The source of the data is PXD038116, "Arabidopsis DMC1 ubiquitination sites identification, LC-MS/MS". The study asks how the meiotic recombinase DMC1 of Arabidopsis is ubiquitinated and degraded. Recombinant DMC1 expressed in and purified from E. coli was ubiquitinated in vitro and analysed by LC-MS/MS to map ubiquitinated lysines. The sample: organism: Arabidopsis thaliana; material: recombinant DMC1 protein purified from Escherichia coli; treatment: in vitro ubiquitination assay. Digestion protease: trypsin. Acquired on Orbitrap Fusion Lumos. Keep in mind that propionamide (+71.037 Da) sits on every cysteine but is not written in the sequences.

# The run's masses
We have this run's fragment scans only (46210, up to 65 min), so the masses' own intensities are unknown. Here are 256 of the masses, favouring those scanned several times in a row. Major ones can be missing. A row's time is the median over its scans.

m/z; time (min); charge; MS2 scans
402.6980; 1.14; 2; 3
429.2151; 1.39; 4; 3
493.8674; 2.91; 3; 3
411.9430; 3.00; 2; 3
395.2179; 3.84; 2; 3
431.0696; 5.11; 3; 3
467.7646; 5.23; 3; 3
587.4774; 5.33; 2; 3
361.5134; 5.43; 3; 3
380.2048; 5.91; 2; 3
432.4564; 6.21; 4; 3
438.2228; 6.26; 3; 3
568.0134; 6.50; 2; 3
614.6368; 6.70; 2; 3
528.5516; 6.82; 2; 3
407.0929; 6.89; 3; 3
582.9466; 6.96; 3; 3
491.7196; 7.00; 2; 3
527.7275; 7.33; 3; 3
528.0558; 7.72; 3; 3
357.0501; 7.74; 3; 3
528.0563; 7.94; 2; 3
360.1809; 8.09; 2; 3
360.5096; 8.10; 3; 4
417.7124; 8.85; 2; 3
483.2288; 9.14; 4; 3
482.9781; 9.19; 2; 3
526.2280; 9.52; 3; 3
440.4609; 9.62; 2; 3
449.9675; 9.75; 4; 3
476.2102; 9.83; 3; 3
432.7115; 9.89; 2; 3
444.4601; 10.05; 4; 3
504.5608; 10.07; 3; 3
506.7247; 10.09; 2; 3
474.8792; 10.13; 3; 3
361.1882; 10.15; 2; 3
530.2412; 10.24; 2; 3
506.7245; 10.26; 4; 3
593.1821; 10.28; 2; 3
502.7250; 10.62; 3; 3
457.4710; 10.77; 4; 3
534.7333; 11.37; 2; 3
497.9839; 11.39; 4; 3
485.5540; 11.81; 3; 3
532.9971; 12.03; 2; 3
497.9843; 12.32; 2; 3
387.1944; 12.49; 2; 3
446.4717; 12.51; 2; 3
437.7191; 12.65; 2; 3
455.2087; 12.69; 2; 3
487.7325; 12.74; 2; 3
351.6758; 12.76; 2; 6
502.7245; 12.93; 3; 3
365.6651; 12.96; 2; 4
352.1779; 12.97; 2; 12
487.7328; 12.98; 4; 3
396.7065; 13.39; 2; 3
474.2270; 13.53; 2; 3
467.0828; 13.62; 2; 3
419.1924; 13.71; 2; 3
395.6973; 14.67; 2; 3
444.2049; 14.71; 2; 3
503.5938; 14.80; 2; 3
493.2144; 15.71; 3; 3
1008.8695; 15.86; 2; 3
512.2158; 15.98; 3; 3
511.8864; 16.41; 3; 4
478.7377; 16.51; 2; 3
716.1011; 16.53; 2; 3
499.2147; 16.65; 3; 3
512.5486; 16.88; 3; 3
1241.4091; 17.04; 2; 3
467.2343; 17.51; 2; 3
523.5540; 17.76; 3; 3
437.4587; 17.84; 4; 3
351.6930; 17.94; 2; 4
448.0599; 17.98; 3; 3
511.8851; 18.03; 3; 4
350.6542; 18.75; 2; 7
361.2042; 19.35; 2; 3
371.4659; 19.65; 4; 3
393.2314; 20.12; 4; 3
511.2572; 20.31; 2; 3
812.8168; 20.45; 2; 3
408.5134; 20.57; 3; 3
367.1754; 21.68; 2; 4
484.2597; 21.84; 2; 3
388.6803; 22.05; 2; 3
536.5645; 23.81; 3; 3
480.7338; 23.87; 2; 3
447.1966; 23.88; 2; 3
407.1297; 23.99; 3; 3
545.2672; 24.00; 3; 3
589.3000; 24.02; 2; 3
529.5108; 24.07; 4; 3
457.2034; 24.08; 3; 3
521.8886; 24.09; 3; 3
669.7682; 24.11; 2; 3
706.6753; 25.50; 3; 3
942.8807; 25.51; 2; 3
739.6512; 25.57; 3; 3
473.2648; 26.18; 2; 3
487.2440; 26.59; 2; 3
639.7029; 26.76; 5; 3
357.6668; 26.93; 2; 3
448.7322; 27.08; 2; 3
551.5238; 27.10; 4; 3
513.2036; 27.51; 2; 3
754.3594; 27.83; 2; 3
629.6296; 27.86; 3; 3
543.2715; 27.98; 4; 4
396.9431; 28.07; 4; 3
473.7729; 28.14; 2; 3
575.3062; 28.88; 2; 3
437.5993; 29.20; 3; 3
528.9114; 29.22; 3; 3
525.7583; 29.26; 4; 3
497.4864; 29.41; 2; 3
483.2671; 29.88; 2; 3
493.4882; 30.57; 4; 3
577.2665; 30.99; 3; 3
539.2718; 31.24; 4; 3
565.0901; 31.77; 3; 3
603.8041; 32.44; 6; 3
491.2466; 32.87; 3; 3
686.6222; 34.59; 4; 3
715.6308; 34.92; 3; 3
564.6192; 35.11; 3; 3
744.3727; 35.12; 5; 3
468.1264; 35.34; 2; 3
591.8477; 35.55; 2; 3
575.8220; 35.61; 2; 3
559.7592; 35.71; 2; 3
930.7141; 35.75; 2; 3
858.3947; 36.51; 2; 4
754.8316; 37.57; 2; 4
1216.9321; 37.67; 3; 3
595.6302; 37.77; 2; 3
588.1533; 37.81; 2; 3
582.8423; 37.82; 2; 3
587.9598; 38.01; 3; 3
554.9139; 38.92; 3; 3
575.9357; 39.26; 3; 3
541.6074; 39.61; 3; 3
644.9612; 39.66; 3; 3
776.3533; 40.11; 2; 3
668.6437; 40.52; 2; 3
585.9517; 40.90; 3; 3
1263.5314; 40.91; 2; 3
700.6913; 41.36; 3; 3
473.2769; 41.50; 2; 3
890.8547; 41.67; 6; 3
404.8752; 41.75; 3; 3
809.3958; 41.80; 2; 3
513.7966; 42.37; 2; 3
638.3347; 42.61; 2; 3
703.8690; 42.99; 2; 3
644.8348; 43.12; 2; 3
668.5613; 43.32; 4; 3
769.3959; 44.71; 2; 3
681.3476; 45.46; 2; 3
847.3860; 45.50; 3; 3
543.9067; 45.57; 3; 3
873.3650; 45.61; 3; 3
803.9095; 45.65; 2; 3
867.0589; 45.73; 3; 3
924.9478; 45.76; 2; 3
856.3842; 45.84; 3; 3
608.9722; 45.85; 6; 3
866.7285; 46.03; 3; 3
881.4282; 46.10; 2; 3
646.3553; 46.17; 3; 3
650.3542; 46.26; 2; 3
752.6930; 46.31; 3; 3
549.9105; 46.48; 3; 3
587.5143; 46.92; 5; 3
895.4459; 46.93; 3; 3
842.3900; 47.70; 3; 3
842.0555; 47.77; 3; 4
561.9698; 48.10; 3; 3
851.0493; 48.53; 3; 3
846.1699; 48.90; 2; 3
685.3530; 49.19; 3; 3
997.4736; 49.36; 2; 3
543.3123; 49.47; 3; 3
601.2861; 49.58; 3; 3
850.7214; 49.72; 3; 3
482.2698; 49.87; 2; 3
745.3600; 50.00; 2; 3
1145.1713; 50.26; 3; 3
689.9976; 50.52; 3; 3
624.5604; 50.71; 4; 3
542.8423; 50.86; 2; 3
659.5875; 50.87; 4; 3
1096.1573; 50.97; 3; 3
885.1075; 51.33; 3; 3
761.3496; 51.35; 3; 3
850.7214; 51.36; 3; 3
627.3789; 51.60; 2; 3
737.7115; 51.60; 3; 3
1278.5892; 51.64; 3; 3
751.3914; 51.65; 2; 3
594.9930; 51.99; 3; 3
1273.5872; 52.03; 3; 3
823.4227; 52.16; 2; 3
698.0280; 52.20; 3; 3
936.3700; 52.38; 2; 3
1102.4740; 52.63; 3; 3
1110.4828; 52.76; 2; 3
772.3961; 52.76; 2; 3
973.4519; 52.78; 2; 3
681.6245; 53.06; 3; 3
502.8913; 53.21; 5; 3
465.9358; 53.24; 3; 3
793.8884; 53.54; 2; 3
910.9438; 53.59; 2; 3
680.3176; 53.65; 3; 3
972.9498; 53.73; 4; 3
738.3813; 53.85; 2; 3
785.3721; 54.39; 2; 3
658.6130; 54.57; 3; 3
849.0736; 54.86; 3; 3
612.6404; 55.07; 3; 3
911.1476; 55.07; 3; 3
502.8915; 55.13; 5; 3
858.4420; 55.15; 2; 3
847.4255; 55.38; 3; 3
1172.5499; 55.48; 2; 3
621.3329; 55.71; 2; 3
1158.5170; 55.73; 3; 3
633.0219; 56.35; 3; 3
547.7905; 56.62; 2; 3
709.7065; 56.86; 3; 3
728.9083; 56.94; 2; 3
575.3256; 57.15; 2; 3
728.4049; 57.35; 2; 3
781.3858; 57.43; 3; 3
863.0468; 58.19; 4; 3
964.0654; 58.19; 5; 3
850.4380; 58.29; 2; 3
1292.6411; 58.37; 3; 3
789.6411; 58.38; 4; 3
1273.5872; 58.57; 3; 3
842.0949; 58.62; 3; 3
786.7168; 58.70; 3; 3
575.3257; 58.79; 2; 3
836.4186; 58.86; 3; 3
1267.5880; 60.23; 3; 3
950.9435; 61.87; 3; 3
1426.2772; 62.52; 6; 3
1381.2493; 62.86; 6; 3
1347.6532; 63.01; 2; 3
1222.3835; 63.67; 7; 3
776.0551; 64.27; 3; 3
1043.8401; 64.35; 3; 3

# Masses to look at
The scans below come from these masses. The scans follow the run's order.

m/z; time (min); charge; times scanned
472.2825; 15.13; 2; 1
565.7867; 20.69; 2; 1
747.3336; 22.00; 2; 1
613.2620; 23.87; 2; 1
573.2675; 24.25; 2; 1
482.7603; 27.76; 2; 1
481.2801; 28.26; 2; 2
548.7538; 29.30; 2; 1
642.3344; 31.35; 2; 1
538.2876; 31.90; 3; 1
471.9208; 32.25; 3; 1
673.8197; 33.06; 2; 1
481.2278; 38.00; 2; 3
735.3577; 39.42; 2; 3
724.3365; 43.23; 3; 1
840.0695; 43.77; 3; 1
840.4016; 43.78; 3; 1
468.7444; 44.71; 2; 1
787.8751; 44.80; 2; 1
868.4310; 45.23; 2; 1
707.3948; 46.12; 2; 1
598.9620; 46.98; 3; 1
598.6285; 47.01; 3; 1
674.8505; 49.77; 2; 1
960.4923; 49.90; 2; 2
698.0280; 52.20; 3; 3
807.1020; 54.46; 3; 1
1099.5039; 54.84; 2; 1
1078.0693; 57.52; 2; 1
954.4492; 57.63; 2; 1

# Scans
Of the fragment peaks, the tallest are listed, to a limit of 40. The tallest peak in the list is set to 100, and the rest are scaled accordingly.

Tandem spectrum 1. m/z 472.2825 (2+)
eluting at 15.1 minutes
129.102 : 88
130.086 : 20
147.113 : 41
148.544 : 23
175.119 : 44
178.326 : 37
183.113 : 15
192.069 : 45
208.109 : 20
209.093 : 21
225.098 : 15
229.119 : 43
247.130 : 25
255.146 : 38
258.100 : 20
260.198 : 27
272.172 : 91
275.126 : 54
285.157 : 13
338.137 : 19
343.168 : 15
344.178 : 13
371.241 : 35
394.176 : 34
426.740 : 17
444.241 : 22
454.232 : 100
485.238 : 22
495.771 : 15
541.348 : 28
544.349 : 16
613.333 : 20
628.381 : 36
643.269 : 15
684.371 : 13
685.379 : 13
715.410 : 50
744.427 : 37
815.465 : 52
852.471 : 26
Fragment ions:
| m/z | ion |
|---|---|
| 147.113 | y1 +K |
| 260.198 | y2 +L |
| 544.349 | y6 |
| 744.427 | y8 +EA |
| 815.465 | y9 +A |
| 613.333 | b7 |
| 684.371 | b8 +A |
| 129.102 | y1-H2O |
| 130.086 | y1-NH3 |
| 183.113 | b2-NH3 |
| 454.232 | b5-NH3 |
| 285.157 | int(AAAA) |
Peptide call: KAEAAAAALK
Est. probability: 99%

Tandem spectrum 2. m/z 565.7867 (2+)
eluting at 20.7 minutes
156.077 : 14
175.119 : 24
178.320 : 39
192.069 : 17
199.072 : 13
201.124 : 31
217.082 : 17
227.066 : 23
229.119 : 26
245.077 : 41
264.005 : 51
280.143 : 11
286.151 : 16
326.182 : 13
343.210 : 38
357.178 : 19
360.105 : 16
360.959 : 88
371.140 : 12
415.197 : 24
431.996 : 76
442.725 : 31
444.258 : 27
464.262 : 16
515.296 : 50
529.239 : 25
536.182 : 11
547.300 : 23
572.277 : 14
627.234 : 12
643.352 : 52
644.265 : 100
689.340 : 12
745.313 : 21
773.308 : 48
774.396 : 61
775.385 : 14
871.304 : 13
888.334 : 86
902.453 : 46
Fragment ions:
| m/z | ion |
|---|---|
| 175.119 | y1 +R |
| 343.210 | y3 +PA |
| 444.258 | y4 +T |
| 515.296 | y5 +A |
| 643.352 | y6 +Q |
| 774.396 | y7 +M |
| 902.453 | y8 +Q |
| 229.119 | b2 +VE |
| 357.178 | b3 +Q |
| 326.182 | y3-NH3 |
| 442.725 | y8-H2O 2+ |
| 201.124 | a2 |
Peptide call: VEQMQATPAR
Est. probability: 99%

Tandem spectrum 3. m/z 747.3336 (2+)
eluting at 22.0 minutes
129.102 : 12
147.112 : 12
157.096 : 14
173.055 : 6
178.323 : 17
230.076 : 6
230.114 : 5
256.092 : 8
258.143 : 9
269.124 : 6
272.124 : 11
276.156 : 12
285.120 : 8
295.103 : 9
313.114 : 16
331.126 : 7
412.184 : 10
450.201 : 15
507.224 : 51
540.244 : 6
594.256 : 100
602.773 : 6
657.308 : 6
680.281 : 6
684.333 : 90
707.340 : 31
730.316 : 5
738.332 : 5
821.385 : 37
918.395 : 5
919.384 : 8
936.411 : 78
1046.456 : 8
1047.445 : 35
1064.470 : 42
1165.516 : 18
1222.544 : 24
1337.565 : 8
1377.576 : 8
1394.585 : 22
Fragment ions:
| m/z | ion |
|---|---|
| 147.112 | y1 +K |
| 276.156 | y2 +E |
| 450.201 | y3 +C |
| 507.224 | y4 +G |
| 594.256 | y5 +S |
| 707.340 | y6 +L |
| 821.385 | y7 +N |
| 936.411 | y8 +D |
| 1064.470 | y9 +Q |
| 1165.516 | y10 +T |
| 1222.544 | y11 +G |
| 1337.565 | y12 +D |
| 1394.585 | y13 +G |
| 157.096 | b2 +VG |
| 272.124 | b3 +D |
| 258.143 | y2-H2O |
| 918.395 | y8-H2O |
| 919.384 | y8-NH3 |
| 1046.456 | y9-H2O |
| 1047.445 | y9-NH3 |
| 602.773 | y11-H2O 2+ |
| 412.184 | b5-H2O |
| 540.244 | b6-H2O |
| 129.102 | a2 |
| 738.332 | precursor-H2O 2+ |
| 173.055 | int(GD) |
| 230.076 | int(DN) |
| 230.114 | int(TQ) |
| 331.126 | int(GDGT) |
Peptide call: VGDGTQDNLSGCEK
Est. probability: 99%

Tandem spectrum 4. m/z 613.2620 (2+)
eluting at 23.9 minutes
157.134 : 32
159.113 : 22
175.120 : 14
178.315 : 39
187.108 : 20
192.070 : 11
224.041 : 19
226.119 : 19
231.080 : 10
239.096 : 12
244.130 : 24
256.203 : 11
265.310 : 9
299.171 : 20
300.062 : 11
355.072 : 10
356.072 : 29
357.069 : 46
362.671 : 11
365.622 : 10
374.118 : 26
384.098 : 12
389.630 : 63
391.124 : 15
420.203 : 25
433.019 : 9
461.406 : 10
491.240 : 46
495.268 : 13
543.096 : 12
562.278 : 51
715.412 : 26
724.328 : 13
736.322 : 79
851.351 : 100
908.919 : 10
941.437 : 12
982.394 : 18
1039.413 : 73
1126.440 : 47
Fragment ions:
| m/z | ion |
|---|---|
| 175.120 | y1 +R |
| 420.203 | y3 +CA |
| 491.240 | y4 +A |
| 562.278 | y5 +A |
| 736.322 | y6 +C |
| 851.351 | y7 +D |
| 982.394 | y8 +M |
| 1039.413 | y9 +G |
| 1126.440 | y10 +S |
| 187.108 | b2 +VS |
| 244.130 | b3 +G |
| 226.119 | b3-H2O |
| 159.113 | a2 |
Peptide call: VSGMDCAACAR
Est. probability: 99%

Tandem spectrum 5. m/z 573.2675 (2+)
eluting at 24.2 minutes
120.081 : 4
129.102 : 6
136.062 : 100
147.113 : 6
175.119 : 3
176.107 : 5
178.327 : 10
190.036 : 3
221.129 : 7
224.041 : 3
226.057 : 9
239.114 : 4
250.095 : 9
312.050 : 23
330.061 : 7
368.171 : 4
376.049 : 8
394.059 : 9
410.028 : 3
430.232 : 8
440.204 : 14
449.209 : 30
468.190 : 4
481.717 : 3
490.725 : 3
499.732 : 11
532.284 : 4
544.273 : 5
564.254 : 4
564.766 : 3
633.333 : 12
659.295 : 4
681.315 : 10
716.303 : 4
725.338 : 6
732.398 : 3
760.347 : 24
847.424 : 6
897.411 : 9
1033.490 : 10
Fragment ions:
| m/z | ion |
|---|---|
| 147.113 | y1 +K |
| 430.232 | y4 +PGE |
| 544.273 | y5 +N |
| 659.295 | y6 +D |
| 760.347 | y7 +T |
| 897.411 | y8 +H |
| 449.209 | y8 2+ |
| 499.732 | y9 2+ +T |
| 716.303 | b6 |
| 129.102 | y1-H2O |
| 440.204 | y8-H2O 2+ |
| 490.725 | y9-H2O 2+ |
| 368.171 | b3-H2O |
| 221.129 | a2 |
| 564.254 | precursor-H2O 2+ |
| 120.081 | imm(F) |
Peptide call: FTHTDNPGEK
Est. probability: 99%

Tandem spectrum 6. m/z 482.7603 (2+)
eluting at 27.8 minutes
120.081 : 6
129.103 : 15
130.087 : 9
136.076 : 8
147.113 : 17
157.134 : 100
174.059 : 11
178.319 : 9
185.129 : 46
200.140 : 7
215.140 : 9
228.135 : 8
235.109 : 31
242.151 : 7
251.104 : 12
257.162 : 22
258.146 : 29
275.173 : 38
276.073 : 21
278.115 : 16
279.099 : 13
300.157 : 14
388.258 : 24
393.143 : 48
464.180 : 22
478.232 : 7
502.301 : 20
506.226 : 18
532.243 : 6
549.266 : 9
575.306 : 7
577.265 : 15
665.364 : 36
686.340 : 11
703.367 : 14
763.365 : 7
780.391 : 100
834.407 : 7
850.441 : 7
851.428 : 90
Fragment ions:
| m/z | ion |
|---|---|
| 147.113 | y1 +K |
| 275.173 | y2 +Q |
| 388.258 | y3 +I |
| 502.301 | y4 +N |
| 665.364 | y5 +Y |
| 780.391 | y6 +D |
| 851.428 | y7 +A |
| 185.129 | b2 +LA |
| 300.157 | b3 +D |
| 577.265 | b5 +YN |
| 129.103 | y1-H2O |
| 130.087 | y1-NH3 |
| 257.162 | y2-H2O |
| 258.146 | y2-NH3 |
| 763.365 | y6-NH3 |
| 834.407 | y7-NH3 |
| 157.134 | a2 |
| 549.266 | a5 |
| 200.140 | int(NI-CO) |
| 228.135 | int(NI) |
| 242.151 | int(IQ) |
| 251.104 | int(DY-CO) |
| 278.115 | int(YN) |
| 279.099 | int(DY) |
| 393.143 | int(DYN) |
| 464.180 | int(ADYN) |
| 506.226 | int(DYNI) |
| 136.076 | imm(Y) |
Peptide call: LADYNIQK
Est. probability: 99%

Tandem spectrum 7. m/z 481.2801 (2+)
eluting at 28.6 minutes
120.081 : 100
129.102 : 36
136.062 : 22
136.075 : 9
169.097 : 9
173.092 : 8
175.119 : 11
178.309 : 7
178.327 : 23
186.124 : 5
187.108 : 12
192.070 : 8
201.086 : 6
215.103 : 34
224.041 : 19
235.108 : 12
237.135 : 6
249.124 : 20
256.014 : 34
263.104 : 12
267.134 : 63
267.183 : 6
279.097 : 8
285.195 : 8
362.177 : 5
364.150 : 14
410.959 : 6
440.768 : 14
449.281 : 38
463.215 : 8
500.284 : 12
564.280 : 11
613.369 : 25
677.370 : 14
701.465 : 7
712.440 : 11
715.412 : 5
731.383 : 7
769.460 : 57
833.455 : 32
Fragment ions:
| m/z | ion |
|---|---|
| 175.119 | y1 +R |
| 564.280 | y4 +ELM[Oxidation] |
| 677.370 | y5 +I |
| 833.455 | y7 +GV |
| 186.124 | b2 +KG |
| 285.195 | b3 +V |
| 500.284 | y4-CH4SO |
| 613.369 | y5-CH4SO |
| 712.440 | y6-CH4SO |
| 769.460 | y7-CH4SO |
| 169.097 | b2-NH3 |
| 267.183 | b3-H2O |
| 449.281 | precursor-CH4SO 2+ |
Peptide call: KGVIELM[Oxidation]R
Est. probability: 90%

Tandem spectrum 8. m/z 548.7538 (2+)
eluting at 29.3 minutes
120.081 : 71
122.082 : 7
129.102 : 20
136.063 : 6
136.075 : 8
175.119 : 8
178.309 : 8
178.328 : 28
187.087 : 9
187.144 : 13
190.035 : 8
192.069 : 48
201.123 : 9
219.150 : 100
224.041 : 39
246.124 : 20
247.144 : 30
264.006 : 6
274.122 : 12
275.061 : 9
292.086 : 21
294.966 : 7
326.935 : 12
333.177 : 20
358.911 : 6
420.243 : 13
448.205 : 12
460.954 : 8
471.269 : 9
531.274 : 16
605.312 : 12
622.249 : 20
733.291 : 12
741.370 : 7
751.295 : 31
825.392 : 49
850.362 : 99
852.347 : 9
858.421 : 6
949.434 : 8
Fragment ions:
| m/z | ion |
|---|---|
| 333.177 | y3 +GEK |
| 448.205 | y4 +D |
| 622.249 | y5 +C |
| 751.295 | y6 +E |
| 850.362 | y7 +V |
| 949.434 | y8 +V |
| 247.144 | b2 +FV |
| 129.102 | y1-H2O |
| 733.291 | y6-H2O |
| 219.150 | a2 |
| 120.081 | imm(F) |
Peptide call: FVVECDGEK
Est. probability: 99%

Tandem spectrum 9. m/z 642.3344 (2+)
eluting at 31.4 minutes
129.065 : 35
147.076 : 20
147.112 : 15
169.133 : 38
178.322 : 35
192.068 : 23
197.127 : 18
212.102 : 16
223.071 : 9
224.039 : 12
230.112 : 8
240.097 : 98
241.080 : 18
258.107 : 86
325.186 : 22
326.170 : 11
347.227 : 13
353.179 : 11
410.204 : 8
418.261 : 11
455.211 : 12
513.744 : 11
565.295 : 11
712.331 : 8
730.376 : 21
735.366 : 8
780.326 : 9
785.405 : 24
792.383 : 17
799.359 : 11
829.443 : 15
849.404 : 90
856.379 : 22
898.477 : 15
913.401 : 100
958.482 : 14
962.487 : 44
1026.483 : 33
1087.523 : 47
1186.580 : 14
Fragment ions:
| m/z | ion |
|---|---|
| 730.376 | y6 |
| 829.443 | y7 +V |
| 958.482 | y8 +E |
| 1087.523 | y9 +E |
| 1186.580 | y10 +V |
| 197.127 | b2 +PV |
| 326.170 | b3 +E |
| 455.211 | b4 +E |
| 169.133 | a2 |
Peptide call: PVEEVNAEIQR
Est. probability: 85%

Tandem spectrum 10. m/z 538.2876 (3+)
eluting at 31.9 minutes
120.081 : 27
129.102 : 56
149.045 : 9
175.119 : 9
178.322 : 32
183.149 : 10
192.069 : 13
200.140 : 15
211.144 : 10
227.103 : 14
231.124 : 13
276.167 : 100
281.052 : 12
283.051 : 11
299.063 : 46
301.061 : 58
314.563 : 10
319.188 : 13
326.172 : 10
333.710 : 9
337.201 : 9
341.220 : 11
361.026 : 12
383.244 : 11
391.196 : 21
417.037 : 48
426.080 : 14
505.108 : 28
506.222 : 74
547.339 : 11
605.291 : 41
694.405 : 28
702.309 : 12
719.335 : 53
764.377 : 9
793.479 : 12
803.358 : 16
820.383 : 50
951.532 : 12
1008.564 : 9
Fragment ions:
| m/z | ion |
|---|---|
| 175.119 | y1 +R |
| 276.167 | y2 +T |
| 391.196 | y3 +D |
| 506.222 | y4 +D |
| 605.291 | y5 +V |
| 719.335 | y6 +N |
| 820.383 | y7 +T |
| 200.140 | b2 +AK |
| 337.201 | b3 +H |
| 547.339 | b5 +PL |
| 694.405 | b6 +F |
| 793.479 | b7 +V |
| 1008.564 | b9 +TN |
| 702.309 | y6-NH3 |
| 803.358 | y7-NH3 |
| 319.188 | b3-H2O |
| 183.149 | int(PL-CO) |
| 211.144 | int(PL) |
| 120.081 | imm(F) |
Peptide call: AKHPLFVTNVDDTR
Est. probability: 99%

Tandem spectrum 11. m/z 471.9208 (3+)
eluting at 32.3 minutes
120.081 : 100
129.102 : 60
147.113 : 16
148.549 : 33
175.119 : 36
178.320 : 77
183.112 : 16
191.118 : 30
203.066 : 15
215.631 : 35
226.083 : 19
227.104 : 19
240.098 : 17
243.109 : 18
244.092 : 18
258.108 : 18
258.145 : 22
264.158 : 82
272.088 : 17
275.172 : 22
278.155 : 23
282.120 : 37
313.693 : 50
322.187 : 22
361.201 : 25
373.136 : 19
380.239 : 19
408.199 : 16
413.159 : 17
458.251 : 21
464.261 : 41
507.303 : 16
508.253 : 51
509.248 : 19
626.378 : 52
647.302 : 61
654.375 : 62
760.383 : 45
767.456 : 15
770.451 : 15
Fragment ions:
| m/z | ion |
|---|---|
| 147.113 | y1 +K |
| 275.172 | y2 +Q |
| 647.302 | y5 +NEE |
| 760.383 | y6 +L |
| 361.201 | b3 +FGR |
| 458.251 | b4 +P |
| 278.155 | b5 2+ +P |
| 654.375 | b6 +V |
| 767.456 | b7 +L |
| 129.102 | y1-H2O |
| 258.145 | y2-NH3 |
| 626.378 | a6 |
| 373.136 | int(NEE) |
| 120.081 | imm(F) |
Peptide call: FGRPPVLNEEQK
Est. probability: 99%

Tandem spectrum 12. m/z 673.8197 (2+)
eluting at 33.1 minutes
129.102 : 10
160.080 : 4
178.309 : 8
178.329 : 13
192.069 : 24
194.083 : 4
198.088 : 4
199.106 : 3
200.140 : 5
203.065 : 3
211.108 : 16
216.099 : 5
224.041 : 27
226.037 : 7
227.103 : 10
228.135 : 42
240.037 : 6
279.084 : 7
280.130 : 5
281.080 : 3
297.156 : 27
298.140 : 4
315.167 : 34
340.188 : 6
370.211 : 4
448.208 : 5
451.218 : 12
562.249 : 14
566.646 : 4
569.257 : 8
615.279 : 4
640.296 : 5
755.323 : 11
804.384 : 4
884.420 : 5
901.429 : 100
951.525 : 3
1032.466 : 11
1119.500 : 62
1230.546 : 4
Fragment ions:
| m/z | ion |
|---|---|
| 448.208 | y4 |
| 562.249 | y5 +N |
| 804.384 | y7 +EI |
| 901.429 | y8 +P |
| 451.218 | y8 2+ |
| 1032.466 | y9 +M |
| 1119.500 | y10 +S |
| 228.135 | b2 +VQ |
| 315.167 | b3 +S |
| 129.102 | y1-H2O |
| 615.279 | y11-H2O 2+ |
| 211.108 | b2-NH3 |
| 297.156 | b3-H2O |
| 298.140 | b3-NH3 |
| 200.140 | a2 |
| 198.088 | int(QS-H2O) |
| 216.099 | int(QS) |
| 227.103 | int(PE) |
| 340.188 | int(PEI) |
| 569.257 | int(PEIND) |
| 640.296 | int(PEINDA) |
Peptide call: VQSMPEINDADK
Est. probability: 99%

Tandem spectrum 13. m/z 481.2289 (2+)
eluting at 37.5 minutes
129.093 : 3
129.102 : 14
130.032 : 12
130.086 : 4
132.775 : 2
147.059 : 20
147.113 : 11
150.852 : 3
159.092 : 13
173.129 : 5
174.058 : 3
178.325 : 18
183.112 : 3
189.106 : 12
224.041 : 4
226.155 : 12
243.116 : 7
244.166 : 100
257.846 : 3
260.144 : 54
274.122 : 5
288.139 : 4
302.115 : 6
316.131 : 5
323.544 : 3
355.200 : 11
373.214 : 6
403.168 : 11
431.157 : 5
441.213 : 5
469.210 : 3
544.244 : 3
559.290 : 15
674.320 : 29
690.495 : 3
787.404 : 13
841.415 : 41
Fragment ions:
| m/z | ion |
|---|---|
| 147.113 | y1 +K |
| 244.166 | y2 +P |
| 373.214 | y3 +E |
| 559.290 | y4 +W |
| 674.320 | y5 +D |
| 787.404 | y6 +L |
| 288.139 | b2 +CL |
| 403.168 | b3 +D |
| 129.102 | y1-H2O |
| 130.086 | y1-NH3 |
| 226.155 | y2-H2O |
| 355.200 | y3-H2O |
| 147.059 | a1 |
| 260.144 | a2 |
| 274.122 | int(DW-CO) |
| 302.115 | int(DW) |
| 316.131 | int(WE) |
| 431.157 | int(DWE) |
| 544.244 | int(LDWE) |
| 159.092 | imm(W) |
Peptide call: CLDWEPK
Est. probability: 99%

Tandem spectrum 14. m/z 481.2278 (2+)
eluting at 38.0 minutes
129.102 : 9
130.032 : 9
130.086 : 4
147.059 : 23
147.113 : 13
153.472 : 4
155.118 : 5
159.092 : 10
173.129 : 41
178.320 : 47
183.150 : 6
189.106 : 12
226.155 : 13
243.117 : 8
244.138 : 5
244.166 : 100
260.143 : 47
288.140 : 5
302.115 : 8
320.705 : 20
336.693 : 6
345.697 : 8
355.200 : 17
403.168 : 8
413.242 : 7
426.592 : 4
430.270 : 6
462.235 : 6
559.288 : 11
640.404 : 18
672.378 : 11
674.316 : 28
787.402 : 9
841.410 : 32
The same precursor as scan 13. Recurring here: scan 13's b2, b3, y1, y2, y4, y5 and y6.
Fragment ions:
| m/z | ion |
|---|---|
| 147.113 | y1 +K |
| 244.166 | y2 +P |
| 559.288 | y4 +WE |
| 674.316 | y5 +D |
| 787.402 | y6 +L |
| 288.140 | b2 +CL |
| 403.168 | b3 +D |
| 129.102 | y1-H2O |
| 130.086 | y1-NH3 |
| 226.155 | y2-H2O |
| 355.200 | y3-H2O |
| 147.059 | a1 |
| 260.143 | a2 |
| 302.115 | int(DW) |
| 159.092 | imm(W) |
Peptide call: CLDWEPK
Est. probability: 99%

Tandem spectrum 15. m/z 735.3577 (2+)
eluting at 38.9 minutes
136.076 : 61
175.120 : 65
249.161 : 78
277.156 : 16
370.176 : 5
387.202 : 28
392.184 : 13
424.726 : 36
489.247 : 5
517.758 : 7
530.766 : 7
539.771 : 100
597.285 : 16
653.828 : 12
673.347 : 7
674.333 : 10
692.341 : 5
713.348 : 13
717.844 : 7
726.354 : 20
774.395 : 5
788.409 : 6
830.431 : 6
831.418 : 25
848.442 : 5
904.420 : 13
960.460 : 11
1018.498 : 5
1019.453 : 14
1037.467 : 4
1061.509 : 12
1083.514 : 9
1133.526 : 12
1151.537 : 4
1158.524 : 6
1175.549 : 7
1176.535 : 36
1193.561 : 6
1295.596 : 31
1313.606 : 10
Fragment ions:
| m/z | ion |
|---|---|
| 175.120 | y1 +R |
| 387.202 | y3 +PD |
| 848.442 | y7 |
| 424.726 | y7 2+ |
| 489.247 | y8 2+ +E |
| 539.771 | y9 2+ +T |
| 1193.561 | y10 +D |
| 597.285 | y10 2+ |
| 653.828 | y11 2+ +I |
| 277.156 | b2 +YI |
| 392.184 | b3 +D |
| 1083.514 | b9 |
| 1295.596 | b11 +PD |
| 370.176 | y3-NH3 |
| 673.347 | y5-NH3 |
| 774.395 | y6-NH3 |
| 830.431 | y7-H2O |
| 831.418 | y7-NH3 |
| 960.460 | y8-NH3 |
| 1061.509 | y9-NH3 |
| 530.766 | y9-H2O 2+ |
| 1175.549 | y10-H2O |
| 1176.535 | y10-NH3 |
| 249.161 | a2 |
| 726.354 | precursor-H2O 2+ |
| 136.076 | imm(Y) |
Peptide call: YIDTEGTFRPDR
Est. probability: 99%

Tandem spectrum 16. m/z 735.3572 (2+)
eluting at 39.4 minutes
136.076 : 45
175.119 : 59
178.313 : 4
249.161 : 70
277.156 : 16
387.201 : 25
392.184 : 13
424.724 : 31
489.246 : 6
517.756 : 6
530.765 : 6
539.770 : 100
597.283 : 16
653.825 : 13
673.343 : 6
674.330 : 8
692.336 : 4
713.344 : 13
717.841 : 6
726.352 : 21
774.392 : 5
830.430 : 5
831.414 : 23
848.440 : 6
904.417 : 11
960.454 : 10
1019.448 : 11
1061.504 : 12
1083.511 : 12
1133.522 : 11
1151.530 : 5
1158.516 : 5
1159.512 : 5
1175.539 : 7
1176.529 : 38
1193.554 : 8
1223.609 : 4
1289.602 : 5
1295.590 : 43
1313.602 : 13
Same precursor as scan 15. Recurring here: that scan's y3, y7, y7 2+, y8 2+, y9 2+, y10, y10 2+ and y11 2+.
Fragment ions:
| m/z | ion |
|---|---|
| 175.119 | y1 +R |
| 387.201 | y3 +PD |
| 848.440 | y7 |
| 424.724 | y7 2+ |
| 489.246 | y8 2+ +E |
| 539.770 | y9 2+ +T |
| 1193.554 | y10 +D |
| 597.283 | y10 2+ |
| 653.825 | y11 2+ +I |
| 277.156 | b2 +YI |
| 392.184 | b3 +D |
| 1083.511 | b9 |
| 1295.590 | b11 +PD |
| 673.343 | y5-NH3 |
| 774.392 | y6-NH3 |
| 830.430 | y7-H2O |
| 831.414 | y7-NH3 |
| 960.454 | y8-NH3 |
| 1061.504 | y9-NH3 |
| 530.765 | y9-H2O 2+ |
| 1175.539 | y10-H2O |
| 1176.529 | y10-NH3 |
| 249.161 | a2 |
| 726.352 | precursor-H2O 2+ |
| 136.076 | imm(Y) |
Peptide call: YIDTEGTFRPDR
Est. probability: 99%

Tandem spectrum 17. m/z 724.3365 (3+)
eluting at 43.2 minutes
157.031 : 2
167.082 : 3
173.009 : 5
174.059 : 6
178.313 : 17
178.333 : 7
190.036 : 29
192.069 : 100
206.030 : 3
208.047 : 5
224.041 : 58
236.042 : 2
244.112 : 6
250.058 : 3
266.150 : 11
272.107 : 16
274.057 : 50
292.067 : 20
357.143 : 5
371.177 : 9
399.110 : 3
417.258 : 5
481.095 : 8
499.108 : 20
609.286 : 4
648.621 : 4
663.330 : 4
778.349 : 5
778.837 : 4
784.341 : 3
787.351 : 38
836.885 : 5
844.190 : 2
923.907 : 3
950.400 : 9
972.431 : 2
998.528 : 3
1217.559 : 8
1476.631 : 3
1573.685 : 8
Fragment ions:
| m/z | ion |
|---|---|
| 417.258 | y3 +KNR |
| 663.330 | y5 +MD |
| 778.349 | y6 +D |
| 950.400 | y8 +GD |
| 1217.559 | y11 +GPL |
| 609.286 | y11 2+ |
| 1476.631 | y14 +GSD |
| 1573.685 | y15 +P |
| 787.351 | y15 2+ |
| 836.885 | y16 2+ +V |
| 923.907 | y17 2+ +C |
| 972.431 | y18 2+ +P |
| 648.621 | y18 3+ |
| 778.837 | y15-NH3 2+ |
Peptide call: AGVPCVPGSDGPLGDDMDKNR
Est. probability: 99%

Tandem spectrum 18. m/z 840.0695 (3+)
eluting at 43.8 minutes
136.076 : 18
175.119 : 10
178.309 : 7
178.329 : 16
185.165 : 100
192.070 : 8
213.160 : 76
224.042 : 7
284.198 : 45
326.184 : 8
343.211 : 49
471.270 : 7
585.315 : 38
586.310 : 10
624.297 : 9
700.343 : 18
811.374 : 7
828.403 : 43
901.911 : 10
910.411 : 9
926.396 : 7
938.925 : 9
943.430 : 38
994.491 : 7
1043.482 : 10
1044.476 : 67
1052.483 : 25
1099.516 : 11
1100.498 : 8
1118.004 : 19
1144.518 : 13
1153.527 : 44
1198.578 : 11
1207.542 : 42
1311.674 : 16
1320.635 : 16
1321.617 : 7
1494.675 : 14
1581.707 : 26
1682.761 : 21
Fragment ions:
| m/z | ion |
|---|---|
| 175.119 | y1 +R |
| 343.211 | y3 +PA |
| 471.270 | y4 +Q |
| 585.315 | y5 +N |
| 700.343 | y6 +D |
| 828.403 | y7 +Q |
| 943.430 | y8 +D |
| 1044.476 | y9 +T |
| 1207.542 | y10 +Y |
| 1320.635 | y11 +L |
| 1494.675 | y12 +C |
| 1581.707 | y13 +S |
| 1682.761 | y14 +T |
| 910.411 | y15 2+ +H |
| 938.925 | y16 2+ +G |
| 1052.483 | y19 2+ +GGI |
| 1118.004 | y20 2+ +M |
| 1153.527 | y21 2+ +A |
| 213.160 | b2 +LV |
| 284.198 | b3 +A |
| 1198.578 | b12 |
| 1311.674 | b13 +L |
| 326.184 | y3-NH3 |
| 811.374 | y7-NH3 |
| 926.396 | y8-NH3 |
| 1043.482 | y19-H2O 2+ |
| 1144.518 | y21-H2O 2+ |
| 185.165 | a2 |
| 136.076 | imm(Y) |
Peptide call: LVAMGGIGHTSCLYTDQDNQPAR
Est. probability: 99%

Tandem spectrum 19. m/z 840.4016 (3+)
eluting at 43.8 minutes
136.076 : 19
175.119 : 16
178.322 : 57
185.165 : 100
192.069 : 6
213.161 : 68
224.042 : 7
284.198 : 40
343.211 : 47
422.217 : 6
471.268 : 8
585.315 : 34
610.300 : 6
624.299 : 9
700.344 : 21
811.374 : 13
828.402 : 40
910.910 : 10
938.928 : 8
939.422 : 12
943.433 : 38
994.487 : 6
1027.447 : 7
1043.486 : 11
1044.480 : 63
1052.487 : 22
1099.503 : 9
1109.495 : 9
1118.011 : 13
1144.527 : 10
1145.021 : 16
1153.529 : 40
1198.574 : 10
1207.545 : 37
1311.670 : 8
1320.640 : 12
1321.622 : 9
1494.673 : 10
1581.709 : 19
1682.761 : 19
Fragment ions:
| m/z | ion |
|---|---|
| 175.119 | y1 +R |
| 343.211 | y3 +PA |
| 471.268 | y4 +Q |
| 585.315 | y5 +N |
| 700.344 | y6 +D |
| 828.402 | y7 +Q |
| 943.433 | y8 +D |
| 1044.480 | y9 +T |
| 1207.545 | y10 +Y |
| 1320.640 | y11 +L |
| 1494.673 | y12 +C |
| 1581.709 | y13 +S |
| 1682.761 | y14 +T |
| 938.928 | y16 2+ +GH |
| 1052.487 | y19 2+ +GGI |
| 1118.011 | y20 2+ +M |
| 1153.529 | y21 2+ +A |
| 213.161 | b2 +LV |
| 284.198 | b3 +A |
| 1198.574 | b12 |
| 1311.670 | b13 +L |
| 811.374 | y7-NH3 |
| 1027.447 | y9-NH3 |
| 1043.486 | y19-H2O 2+ |
| 1109.495 | y20-NH3 2+ |
| 1144.527 | y21-H2O 2+ |
| 1145.021 | y21-NH3 2+ |
| 185.165 | a2 |
| 136.076 | imm(Y) |
| 939.422 | y16 2+ isotope |
Peptide call: LVAMGGIGHTSCLYTDQDNQPAR as its M+1 isotope
Est. probability: 99%

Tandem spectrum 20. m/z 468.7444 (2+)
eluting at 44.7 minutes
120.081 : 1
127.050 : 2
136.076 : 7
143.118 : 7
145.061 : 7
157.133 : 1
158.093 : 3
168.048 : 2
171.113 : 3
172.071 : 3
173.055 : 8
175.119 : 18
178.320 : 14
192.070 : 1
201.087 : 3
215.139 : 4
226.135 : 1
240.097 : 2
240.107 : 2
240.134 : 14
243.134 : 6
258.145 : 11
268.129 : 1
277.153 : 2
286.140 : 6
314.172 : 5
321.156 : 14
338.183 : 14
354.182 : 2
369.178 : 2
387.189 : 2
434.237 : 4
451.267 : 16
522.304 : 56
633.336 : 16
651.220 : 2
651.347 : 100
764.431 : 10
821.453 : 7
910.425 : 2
Fragment ions:
| m/z | ion |
|---|---|
| 175.119 | y1 +R |
| 338.183 | y2 +Y |
| 451.267 | y3 +L |
| 522.304 | y4 +A |
| 651.347 | y5 +E |
| 764.431 | y6 +I |
| 821.453 | y7 +G |
| 173.055 | b2 +DG |
| 286.140 | b3 +I |
| 158.093 | y1-NH3 |
| 321.156 | y2-NH3 |
| 434.237 | y3-NH3 |
| 633.336 | y5-H2O |
| 268.129 | b3-H2O |
| 145.061 | a2 |
| 258.145 | a3 |
| 143.118 | int(GI-CO) |
| 171.113 | int(GI) |
| 201.087 | int(EA) |
| 215.139 | int(IE-CO) |
| 243.134 | int(IE) |
| 277.153 | int(LY) |
| 314.172 | int(IEA) |
| 136.076 | imm(Y) |
Peptide call: DGIEALYR
Est. probability: 99%

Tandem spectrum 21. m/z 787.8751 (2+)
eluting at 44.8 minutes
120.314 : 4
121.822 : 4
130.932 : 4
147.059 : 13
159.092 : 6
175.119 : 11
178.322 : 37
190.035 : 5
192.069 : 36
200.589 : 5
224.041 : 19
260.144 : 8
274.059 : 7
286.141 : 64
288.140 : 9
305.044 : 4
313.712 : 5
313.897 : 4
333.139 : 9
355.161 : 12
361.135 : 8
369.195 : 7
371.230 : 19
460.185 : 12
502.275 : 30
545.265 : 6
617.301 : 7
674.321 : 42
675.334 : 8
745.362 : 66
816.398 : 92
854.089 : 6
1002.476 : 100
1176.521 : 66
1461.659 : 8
Fragment ions:
| m/z | ion |
|---|---|
| 175.119 | y1 +R |
| 502.275 | y4 +QQA |
| 617.301 | y5 +D |
| 674.321 | y6 +G |
| 745.362 | y7 +A |
| 816.398 | y8 +A |
| 1002.476 | y9 +W |
| 1176.521 | y10 +C |
| 1461.659 | y13 +GDL |
| 286.141 | b3 +IGD |
| 260.144 | int(LC-CO) |
| 288.140 | int(LC) |
| 333.139 | int(CW-CO) |
| 361.135 | int(CW) |
| 460.185 | int(GDLC) |
| 159.092 | imm(W) |
Peptide call: IGDLCWAAGDQQAR
Est. probability: 99%

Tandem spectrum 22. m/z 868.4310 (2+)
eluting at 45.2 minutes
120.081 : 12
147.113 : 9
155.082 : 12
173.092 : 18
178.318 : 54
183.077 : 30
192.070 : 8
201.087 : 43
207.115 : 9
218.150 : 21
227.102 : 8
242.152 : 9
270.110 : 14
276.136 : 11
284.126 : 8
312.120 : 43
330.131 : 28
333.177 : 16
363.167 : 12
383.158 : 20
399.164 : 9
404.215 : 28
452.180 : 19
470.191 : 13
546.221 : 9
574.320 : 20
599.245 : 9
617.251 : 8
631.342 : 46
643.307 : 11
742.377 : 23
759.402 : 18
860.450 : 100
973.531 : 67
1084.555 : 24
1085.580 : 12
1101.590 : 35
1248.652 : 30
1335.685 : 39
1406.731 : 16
Fragment ions:
| m/z | ion |
|---|---|
| 147.113 | y1 +K |
| 218.150 | y2 +A |
| 333.177 | y3 +D |
| 404.215 | y4 +A |
| 574.320 | y6 +GI |
| 631.342 | y7 +G |
| 759.402 | y8 +Q |
| 860.450 | y9 +T |
| 973.531 | y10 +I |
| 1101.590 | y11 +Q |
| 1248.652 | y12 +F |
| 1335.685 | y13 +S |
| 1406.731 | y14 +A |
| 201.087 | b2 +EA |
| 330.131 | b3 +E |
| 742.377 | y8-NH3 |
| 1084.555 | y11-NH3 |
| 183.077 | b2-H2O |
| 312.120 | b3-H2O |
| 383.158 | b4-H2O |
| 470.191 | b5-H2O |
| 173.092 | a2 |
| 242.152 | int(QI) |
| 276.136 | int(FQ) |
| 363.167 | int(SFQ) |
| 120.081 | imm(F) |
Peptide call: EAEASFQITQGGIADAK
Est. probability: 99%

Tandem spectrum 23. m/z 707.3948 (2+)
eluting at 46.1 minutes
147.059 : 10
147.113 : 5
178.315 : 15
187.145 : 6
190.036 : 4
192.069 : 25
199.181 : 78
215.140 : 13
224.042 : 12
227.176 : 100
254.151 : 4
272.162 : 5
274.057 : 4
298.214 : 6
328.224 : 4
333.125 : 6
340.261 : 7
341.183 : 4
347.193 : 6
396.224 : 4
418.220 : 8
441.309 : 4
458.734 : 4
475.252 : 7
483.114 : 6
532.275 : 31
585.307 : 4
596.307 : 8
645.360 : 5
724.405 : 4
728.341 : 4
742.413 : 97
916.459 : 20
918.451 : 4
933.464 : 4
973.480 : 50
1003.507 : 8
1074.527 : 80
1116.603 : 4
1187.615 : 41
Fragment ions:
| m/z | ion |
|---|---|
| 147.113 | y1 +K |
| 347.193 | y3 +AE |
| 475.252 | y5 +GA |
| 532.275 | y6 +G |
| 645.360 | y7 +I |
| 742.413 | y8 +P |
| 916.459 | y9 +C |
| 458.734 | y9 2+ |
| 973.480 | y10 +G |
| 1074.527 | y11 +T |
| 1187.615 | y12 +I |
| 227.176 | b2 +IL |
| 340.261 | b3 +I |
| 441.309 | b4 +T |
| 724.405 | y8-H2O |
| 585.307 | y12-H2O 2+ |
| 199.181 | a2 |
| 187.145 | int(IT-CO) |
| 215.140 | int(IT) |
| 254.151 | int(ITG-H2O) |
| 272.162 | int(ITG) |
| 328.224 | int(LIT) |
| 333.125 | int(TGC) |
| 396.224 | int(PIGGA) |
Peptide call: ILITGCPIGGAAEK
Est. probability: 99%

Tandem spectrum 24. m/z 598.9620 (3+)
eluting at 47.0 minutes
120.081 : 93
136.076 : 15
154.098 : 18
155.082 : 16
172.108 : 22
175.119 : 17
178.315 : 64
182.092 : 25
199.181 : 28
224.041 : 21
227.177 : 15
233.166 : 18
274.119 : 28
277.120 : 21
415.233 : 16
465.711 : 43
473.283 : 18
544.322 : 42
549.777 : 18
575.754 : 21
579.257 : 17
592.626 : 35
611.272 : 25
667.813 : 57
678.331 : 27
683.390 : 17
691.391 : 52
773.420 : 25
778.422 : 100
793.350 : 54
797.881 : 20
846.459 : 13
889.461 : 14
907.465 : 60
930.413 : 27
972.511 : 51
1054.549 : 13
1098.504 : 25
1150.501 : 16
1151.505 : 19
Fragment ions:
| m/z | ion |
|---|---|
| 175.119 | y1 +R |
| 579.257 | y4 +ETC |
| 678.331 | y5 +V |
| 793.350 | y6 +D |
| 930.413 | y7 +H |
| 465.711 | y7 2+ |
| 1150.501 | y9 +GY |
| 575.754 | y9 2+ |
| 611.272 | y10 2+ +A |
| 667.813 | y11 2+ +L |
| 797.881 | y13 2+ +FI |
| 182.092 | b2-H2O |
| 683.390 | b7-H2O |
| 846.459 | b8-H2O |
| 549.777 | b10-H2O 2+ |
| 172.108 | a2 |
| 592.626 | precursor-H2O 3+ |
| 199.181 | int(IL-CO) |
| 227.177 | int(IL) |
| 120.081 | imm(F) |
| 136.076 | imm(Y) |
| 1151.505 | y9 isotope |
Peptide call: QAFILAGYHDVETCR as its M+1 isotope
Est. probability: 99%

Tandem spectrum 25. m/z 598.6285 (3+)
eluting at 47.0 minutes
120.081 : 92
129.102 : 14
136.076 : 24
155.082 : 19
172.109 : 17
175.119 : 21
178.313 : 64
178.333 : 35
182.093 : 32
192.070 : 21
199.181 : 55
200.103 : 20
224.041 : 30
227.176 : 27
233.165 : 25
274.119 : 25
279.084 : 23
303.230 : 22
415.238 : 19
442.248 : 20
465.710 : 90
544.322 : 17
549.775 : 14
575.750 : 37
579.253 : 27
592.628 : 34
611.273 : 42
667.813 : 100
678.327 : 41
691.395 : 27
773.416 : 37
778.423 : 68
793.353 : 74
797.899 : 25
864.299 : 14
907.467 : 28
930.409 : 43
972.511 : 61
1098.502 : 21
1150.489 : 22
Fragment ions:
| m/z | ion |
|---|---|
| 175.119 | y1 +R |
| 579.253 | y4 +ETC |
| 678.327 | y5 +V |
| 793.353 | y6 +D |
| 930.409 | y7 +H |
| 465.710 | y7 2+ |
| 1150.489 | y9 +GY |
| 575.750 | y9 2+ |
| 611.273 | y10 2+ +A |
| 667.813 | y11 2+ +L |
| 797.899 | y13 2+ +FI |
| 200.103 | b2 +QA |
| 182.093 | b2-H2O |
| 442.248 | b4-H2O |
| 549.775 | b10-H2O 2+ |
| 172.109 | a2 |
| 592.628 | precursor-H2O 3+ |
| 199.181 | int(IL-CO) |
| 227.176 | int(IL) |
| 120.081 | imm(F) |
| 136.076 | imm(Y) |
Peptide call: QAFILAGYHDVETCR
Est. probability: 99%

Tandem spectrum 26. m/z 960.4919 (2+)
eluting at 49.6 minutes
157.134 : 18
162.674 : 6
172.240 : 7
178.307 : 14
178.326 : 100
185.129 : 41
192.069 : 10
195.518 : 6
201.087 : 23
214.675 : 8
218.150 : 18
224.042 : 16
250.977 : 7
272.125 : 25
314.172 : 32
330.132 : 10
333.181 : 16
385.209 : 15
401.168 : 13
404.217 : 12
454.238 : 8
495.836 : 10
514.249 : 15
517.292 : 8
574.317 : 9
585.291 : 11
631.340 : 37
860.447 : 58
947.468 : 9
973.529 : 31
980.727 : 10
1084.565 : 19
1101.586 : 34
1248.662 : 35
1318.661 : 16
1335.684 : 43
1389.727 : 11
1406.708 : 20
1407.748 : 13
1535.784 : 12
Against scan 22, the neutral mass is about 184.12 Da heavier. The peaks in common include scan 22's y6, y7, y9, y10, y11, y12, y13 and y14. Shifted by that mass: that scan's b2 to 385.209 (b4 here), b3 to 514.249 (b5 here).
Fragment ions:
| m/z | ion |
|---|---|
| 218.150 | y2 +AK |
| 333.181 | y3 +D |
| 404.217 | y4 +A |
| 517.292 | y5 +I |
| 574.317 | y6 +G |
| 631.340 | y7 +G |
| 860.447 | y9 +TQ |
| 973.529 | y10 +I |
| 1101.586 | y11 +Q |
| 1248.662 | y12 +F |
| 1335.684 | y13 +S |
| 1406.708 | y14 +A |
| 1535.784 | y15 +E |
| 185.129 | b2 +LA |
| 314.172 | b3 +E |
| 385.209 | b4 +A |
| 514.249 | b5 +E |
| 585.291 | b6 +A |
| 1084.565 | y11-NH3 |
| 1318.661 | y13-NH3 |
| 1389.727 | y14-NH3 |
| 157.134 | a2 |
| 201.087 | int(AE) |
| 272.125 | int(AEA) |
| 330.132 | int(EAE) |
| 401.168 | int(AEAE) |
Peptide call: LAEAEASFQITQGGIADAK
Est. probability: 99%

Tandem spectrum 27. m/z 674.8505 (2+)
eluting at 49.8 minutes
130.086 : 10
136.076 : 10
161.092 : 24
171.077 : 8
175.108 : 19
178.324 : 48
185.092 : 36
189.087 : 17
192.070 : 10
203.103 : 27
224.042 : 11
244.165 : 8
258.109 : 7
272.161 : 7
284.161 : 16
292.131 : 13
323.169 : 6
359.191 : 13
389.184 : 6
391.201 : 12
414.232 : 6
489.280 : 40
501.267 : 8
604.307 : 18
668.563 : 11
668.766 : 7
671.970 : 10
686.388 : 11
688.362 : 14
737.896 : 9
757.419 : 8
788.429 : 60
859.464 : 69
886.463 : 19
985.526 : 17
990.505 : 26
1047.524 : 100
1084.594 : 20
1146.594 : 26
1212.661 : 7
Fragment ions:
| m/z | ion |
|---|---|
| 489.280 | y4 |
| 604.307 | y5 +D |
| 788.429 | y7 +LA |
| 859.464 | y8 +A |
| 990.505 | y9 +M |
| 1047.524 | y10 +G |
| 1146.594 | y11 +V |
| 203.103 | b2 +TT |
| 359.191 | b4 +VG |
| 185.092 | b2-H2O |
| 284.161 | b3-H2O |
| 175.108 | a2 |
| 389.184 | int(TVGM) |
Peptide call: TTVGMALADSLNR
Est. probability: 99%
Looks chimeric with: TSSTGLVYQVVEAGKGEAPK, 3+, precursor 674.36. Ions: b2 189.087, y2 244.165, y5 501.267, y7 686.388, y8 757.419, y9 886.463, y10 985.526, y11 1084.594, y12 1212.661

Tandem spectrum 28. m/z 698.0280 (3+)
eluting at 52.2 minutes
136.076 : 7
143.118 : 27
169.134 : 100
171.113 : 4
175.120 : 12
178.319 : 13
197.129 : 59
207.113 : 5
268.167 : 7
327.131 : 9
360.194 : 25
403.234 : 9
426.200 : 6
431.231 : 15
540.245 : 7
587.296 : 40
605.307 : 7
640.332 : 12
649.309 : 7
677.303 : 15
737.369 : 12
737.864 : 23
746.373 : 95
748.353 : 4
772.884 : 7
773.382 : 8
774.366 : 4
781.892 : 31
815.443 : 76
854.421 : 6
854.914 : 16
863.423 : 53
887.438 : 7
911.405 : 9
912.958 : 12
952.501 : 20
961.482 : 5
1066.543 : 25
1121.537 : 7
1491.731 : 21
Fragment ions:
| m/z | ion |
|---|---|
| 175.120 | y1 +R |
| 403.234 | y3 +VE |
| 605.307 | y4 +W[Oxidation] |
| 815.443 | y6 +PL |
| 952.501 | y7 +H |
| 1066.543 | y8 +N |
| 640.332 | y10 2+ +NV |
| 1491.731 | y12 +PD |
| 746.373 | y12 2+ |
| 781.892 | y13 2+ +A |
| 863.423 | y14 2+ +Y |
| 912.958 | y15 2+ +V |
| 961.482 | y16 2+ +P |
| 171.113 | b2 +GI |
| 268.167 | b3 +P |
| 587.296 | y4-H2O |
| 737.369 | y12-H2O 2+ |
| 737.864 | y12-NH3 2+ |
| 772.884 | y13-H2O 2+ |
| 773.382 | y13-NH3 2+ |
| 854.421 | y14-H2O 2+ |
| 854.914 | y14-NH3 2+ |
| 143.118 | a2 |
| 169.134 | int(PV-CO) |
| 197.129 | int(PV) |
| 327.131 | int(PDN) |
| 360.194 | int(PVY) |
| 426.200 | int(PDNV) |
| 431.231 | int(PVYA) |
| 540.245 | int(PDNVN) |
| 677.303 | int(PDNVNH) |
| 136.076 | imm(Y) |
Peptide call: GIPVYAPDNVNHPLW[Oxidation]VER
Est. probability: 90%

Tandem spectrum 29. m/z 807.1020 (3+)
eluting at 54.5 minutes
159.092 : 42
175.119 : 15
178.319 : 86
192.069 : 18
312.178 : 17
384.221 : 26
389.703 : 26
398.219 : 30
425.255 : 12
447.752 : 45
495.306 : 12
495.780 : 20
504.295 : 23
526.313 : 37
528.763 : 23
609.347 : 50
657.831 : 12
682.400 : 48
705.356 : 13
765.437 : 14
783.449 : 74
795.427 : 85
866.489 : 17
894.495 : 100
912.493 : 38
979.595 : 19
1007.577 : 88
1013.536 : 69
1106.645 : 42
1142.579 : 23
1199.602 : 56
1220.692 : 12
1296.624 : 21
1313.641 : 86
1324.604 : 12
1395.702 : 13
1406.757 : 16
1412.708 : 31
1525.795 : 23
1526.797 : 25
Fragment ions:
| m/z | ion |
|---|---|
| 175.119 | y1 +R |
| 312.178 | y2 +H |
| 526.313 | y4 +TL |
| 682.400 | y6 +GV |
| 783.449 | y7 +T |
| 912.493 | y8 +E |
| 1013.536 | y9 +T |
| 1142.579 | y10 +E |
| 1199.602 | y11 +G |
| 1313.641 | y12 +N |
| 1412.708 | y13 +V |
| 1525.795 | y14 +L |
| 495.306 | b5 |
| 609.347 | b6 +N |
| 795.427 | b7 +W |
| 398.219 | b7 2+ |
| 894.495 | b8 +V |
| 447.752 | b8 2+ |
| 1007.577 | b9 +L |
| 504.295 | b9 2+ |
| 1106.645 | b10 +V |
| 1220.692 | b11 +N |
| 1406.757 | b13 +GE |
| 765.437 | y7-H2O |
| 1296.624 | y12-NH3 |
| 1395.702 | y13-NH3 |
| 389.703 | b7-NH3 2+ |
| 495.780 | b9-NH3 2+ |
| 159.092 | imm(W) |
| 1526.797 | y14 isotope |
Peptide call: GRAPLNWVLVNGETETGVTLHR
Est. probability: 99%

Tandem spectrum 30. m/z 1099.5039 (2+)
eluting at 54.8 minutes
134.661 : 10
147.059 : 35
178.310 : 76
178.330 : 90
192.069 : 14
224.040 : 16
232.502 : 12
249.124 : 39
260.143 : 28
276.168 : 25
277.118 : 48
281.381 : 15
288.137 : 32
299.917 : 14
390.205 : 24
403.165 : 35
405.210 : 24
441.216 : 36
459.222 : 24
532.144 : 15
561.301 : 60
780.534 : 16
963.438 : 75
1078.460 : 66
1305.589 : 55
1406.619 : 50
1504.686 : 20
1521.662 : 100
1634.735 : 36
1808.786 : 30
Fragment ions:
| m/z | ion |
|---|---|
| 276.168 | y2 +TR |
| 405.210 | y3 +E |
| 561.301 | y5 +GV |
| 963.438 | y9 |
| 1078.460 | y10 +D |
| 1305.589 | y13 +GGI |
| 1406.619 | y14 +T |
| 1521.662 | y15 +D |
| 1634.735 | y16 +I |
| 1808.786 | y17 +C |
| 277.118 | b2 +EF |
| 390.205 | b3 +I |
| 1504.686 | b14-H2O |
| 249.124 | a2 |
| 260.143 | int(IC-CO) |
| 288.137 | int(IC) |
| 403.165 | int(CID) |
Peptide call: EFICIDTGGIDGTEDGVETR
Est. probability: 99%

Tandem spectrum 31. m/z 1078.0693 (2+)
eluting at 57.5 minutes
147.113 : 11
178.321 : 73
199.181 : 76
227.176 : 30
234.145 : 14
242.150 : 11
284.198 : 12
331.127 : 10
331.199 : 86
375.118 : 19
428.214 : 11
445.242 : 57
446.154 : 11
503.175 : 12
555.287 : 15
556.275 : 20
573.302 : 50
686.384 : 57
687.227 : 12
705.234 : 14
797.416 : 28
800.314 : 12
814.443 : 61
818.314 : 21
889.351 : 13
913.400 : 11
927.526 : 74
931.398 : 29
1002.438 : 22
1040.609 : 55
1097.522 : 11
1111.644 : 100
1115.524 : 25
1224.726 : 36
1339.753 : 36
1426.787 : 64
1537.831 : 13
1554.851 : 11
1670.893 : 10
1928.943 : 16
Fragment ions:
| m/z | ion |
|---|---|
| 147.113 | y1 +K |
| 234.145 | y2 +S |
| 331.199 | y3 +P |
| 445.242 | y4 +N |
| 573.302 | y5 +Q |
| 686.384 | y6 +I |
| 814.443 | y7 +Q |
| 927.526 | y8 +L |
| 1040.609 | y9 +L |
| 1111.644 | y10 +A |
| 1224.726 | y11 +I |
| 1339.753 | y12 +D |
| 1426.787 | y13 +S |
| 1554.851 | y14 +Q |
| 1928.943 | y18 |
| 227.176 | b2 +LI |
| 284.198 | b3 +G |
| 931.398 | b9 |
| 1115.524 | b11 +IA |
| 428.214 | y4-NH3 |
| 555.287 | y5-H2O |
| 556.275 | y5-NH3 |
| 797.416 | y7-NH3 |
| 1537.831 | y14-NH3 |
| 913.400 | b9-H2O |
| 1097.522 | b11-H2O |
| 199.181 | a2 |
| 242.150 | int(LQ) |
| 331.127 | int(DQS) |
| 375.118 | int(GSDD) |
| 446.154 | int(SDDQ) |
Peptide call: LIGSDDQSDIALLQIQNPSK
Est. probability: 99%

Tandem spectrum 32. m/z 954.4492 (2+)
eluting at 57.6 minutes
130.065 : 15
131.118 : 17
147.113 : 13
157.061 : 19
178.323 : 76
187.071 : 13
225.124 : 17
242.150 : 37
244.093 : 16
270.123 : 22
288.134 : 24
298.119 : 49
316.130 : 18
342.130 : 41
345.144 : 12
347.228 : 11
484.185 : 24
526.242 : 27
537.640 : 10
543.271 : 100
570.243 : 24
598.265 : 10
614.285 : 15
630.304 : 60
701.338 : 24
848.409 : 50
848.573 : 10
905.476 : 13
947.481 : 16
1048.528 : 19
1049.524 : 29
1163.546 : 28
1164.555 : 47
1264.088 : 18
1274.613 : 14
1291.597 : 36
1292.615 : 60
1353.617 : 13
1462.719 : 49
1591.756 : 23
Fragment ions:
| m/z | ion |
|---|---|
| 543.271 | y4 |
| 630.304 | y5 +S |
| 701.338 | y6 +A |
| 848.409 | y7 +F |
| 947.481 | y8 +V |
| 1048.528 | y9 +T |
| 1163.546 | y10 +D |
| 1291.597 | y11 +Q |
| 316.130 | b2 +EW |
| 526.242 | y4-NH3 |
| 298.119 | b2-H2O |
| 484.185 | b4-H2O |
| 288.134 | a2 |
| 187.071 | int(EG) |
| 242.150 | int(LQ) |
| 244.093 | int(QD) |
| 345.144 | int(QDT) |
| 1049.524 | y9 isotope |
| 1164.555 | y10 isotope |
Peptide call: EWEGLQDTVFASPPCR as its M+2 isotope
Est. probability: 90%
Next best: EWEGLQ[Deamidated]DTVFASPPCR as its M+1 isotope (5%)
The 1 Da shift has two readings: isotope or deamidation.

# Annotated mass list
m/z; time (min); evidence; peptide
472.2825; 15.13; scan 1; KAEAAAAALK
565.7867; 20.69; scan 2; VEQMQATPAR
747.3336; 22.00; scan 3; VGDGTQDNLSGCEK
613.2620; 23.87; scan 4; VSGMDCAACAR
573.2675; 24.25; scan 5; FTHTDNPGEK
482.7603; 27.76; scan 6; LADYNIQK
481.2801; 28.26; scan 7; KGVIELM[Oxidation]R
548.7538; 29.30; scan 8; FVVECDGEK
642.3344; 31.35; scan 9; PVEEVNAEIQR
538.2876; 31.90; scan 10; AKHPLFVTNVDDTR
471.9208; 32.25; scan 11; FGRPPVLNEEQK
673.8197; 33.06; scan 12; VQSMPEINDADK
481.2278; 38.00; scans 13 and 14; CLDWEPK
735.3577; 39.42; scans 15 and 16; YIDTEGTFRPDR
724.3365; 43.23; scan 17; AGVPCVPGSDGPLGDDMDKNR
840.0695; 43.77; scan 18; LVAMGGIGHTSCLYTDQDNQPAR
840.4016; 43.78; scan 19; LVAMGGIGHTSCLYTDQDNQPAR as its M+1 isotope
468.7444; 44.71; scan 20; DGIEALYR
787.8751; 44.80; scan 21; IGDLCWAAGDQQAR
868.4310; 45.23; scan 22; EAEASFQITQGGIADAK
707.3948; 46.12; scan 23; ILITGCPIGGAAEK
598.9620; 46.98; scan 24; QAFILAGYHDVETCR as its M+1 isotope
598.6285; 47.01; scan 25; QAFILAGYHDVETCR
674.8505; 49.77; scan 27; TTVGMALADSLNR
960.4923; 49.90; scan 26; LAEAEASFQITQGGIADAK
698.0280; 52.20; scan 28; GIPVYAPDNVNHPLW[Oxidation]VER
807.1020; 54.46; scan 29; GRAPLNWVLVNGETETGVTLHR
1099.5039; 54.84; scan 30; EFICIDTGGIDGTEDGVETR
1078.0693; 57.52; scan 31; LIGSDDQSDIALLQIQNPSK
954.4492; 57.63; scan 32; EWEGLQDTVFASPPCR as its M+2 isotope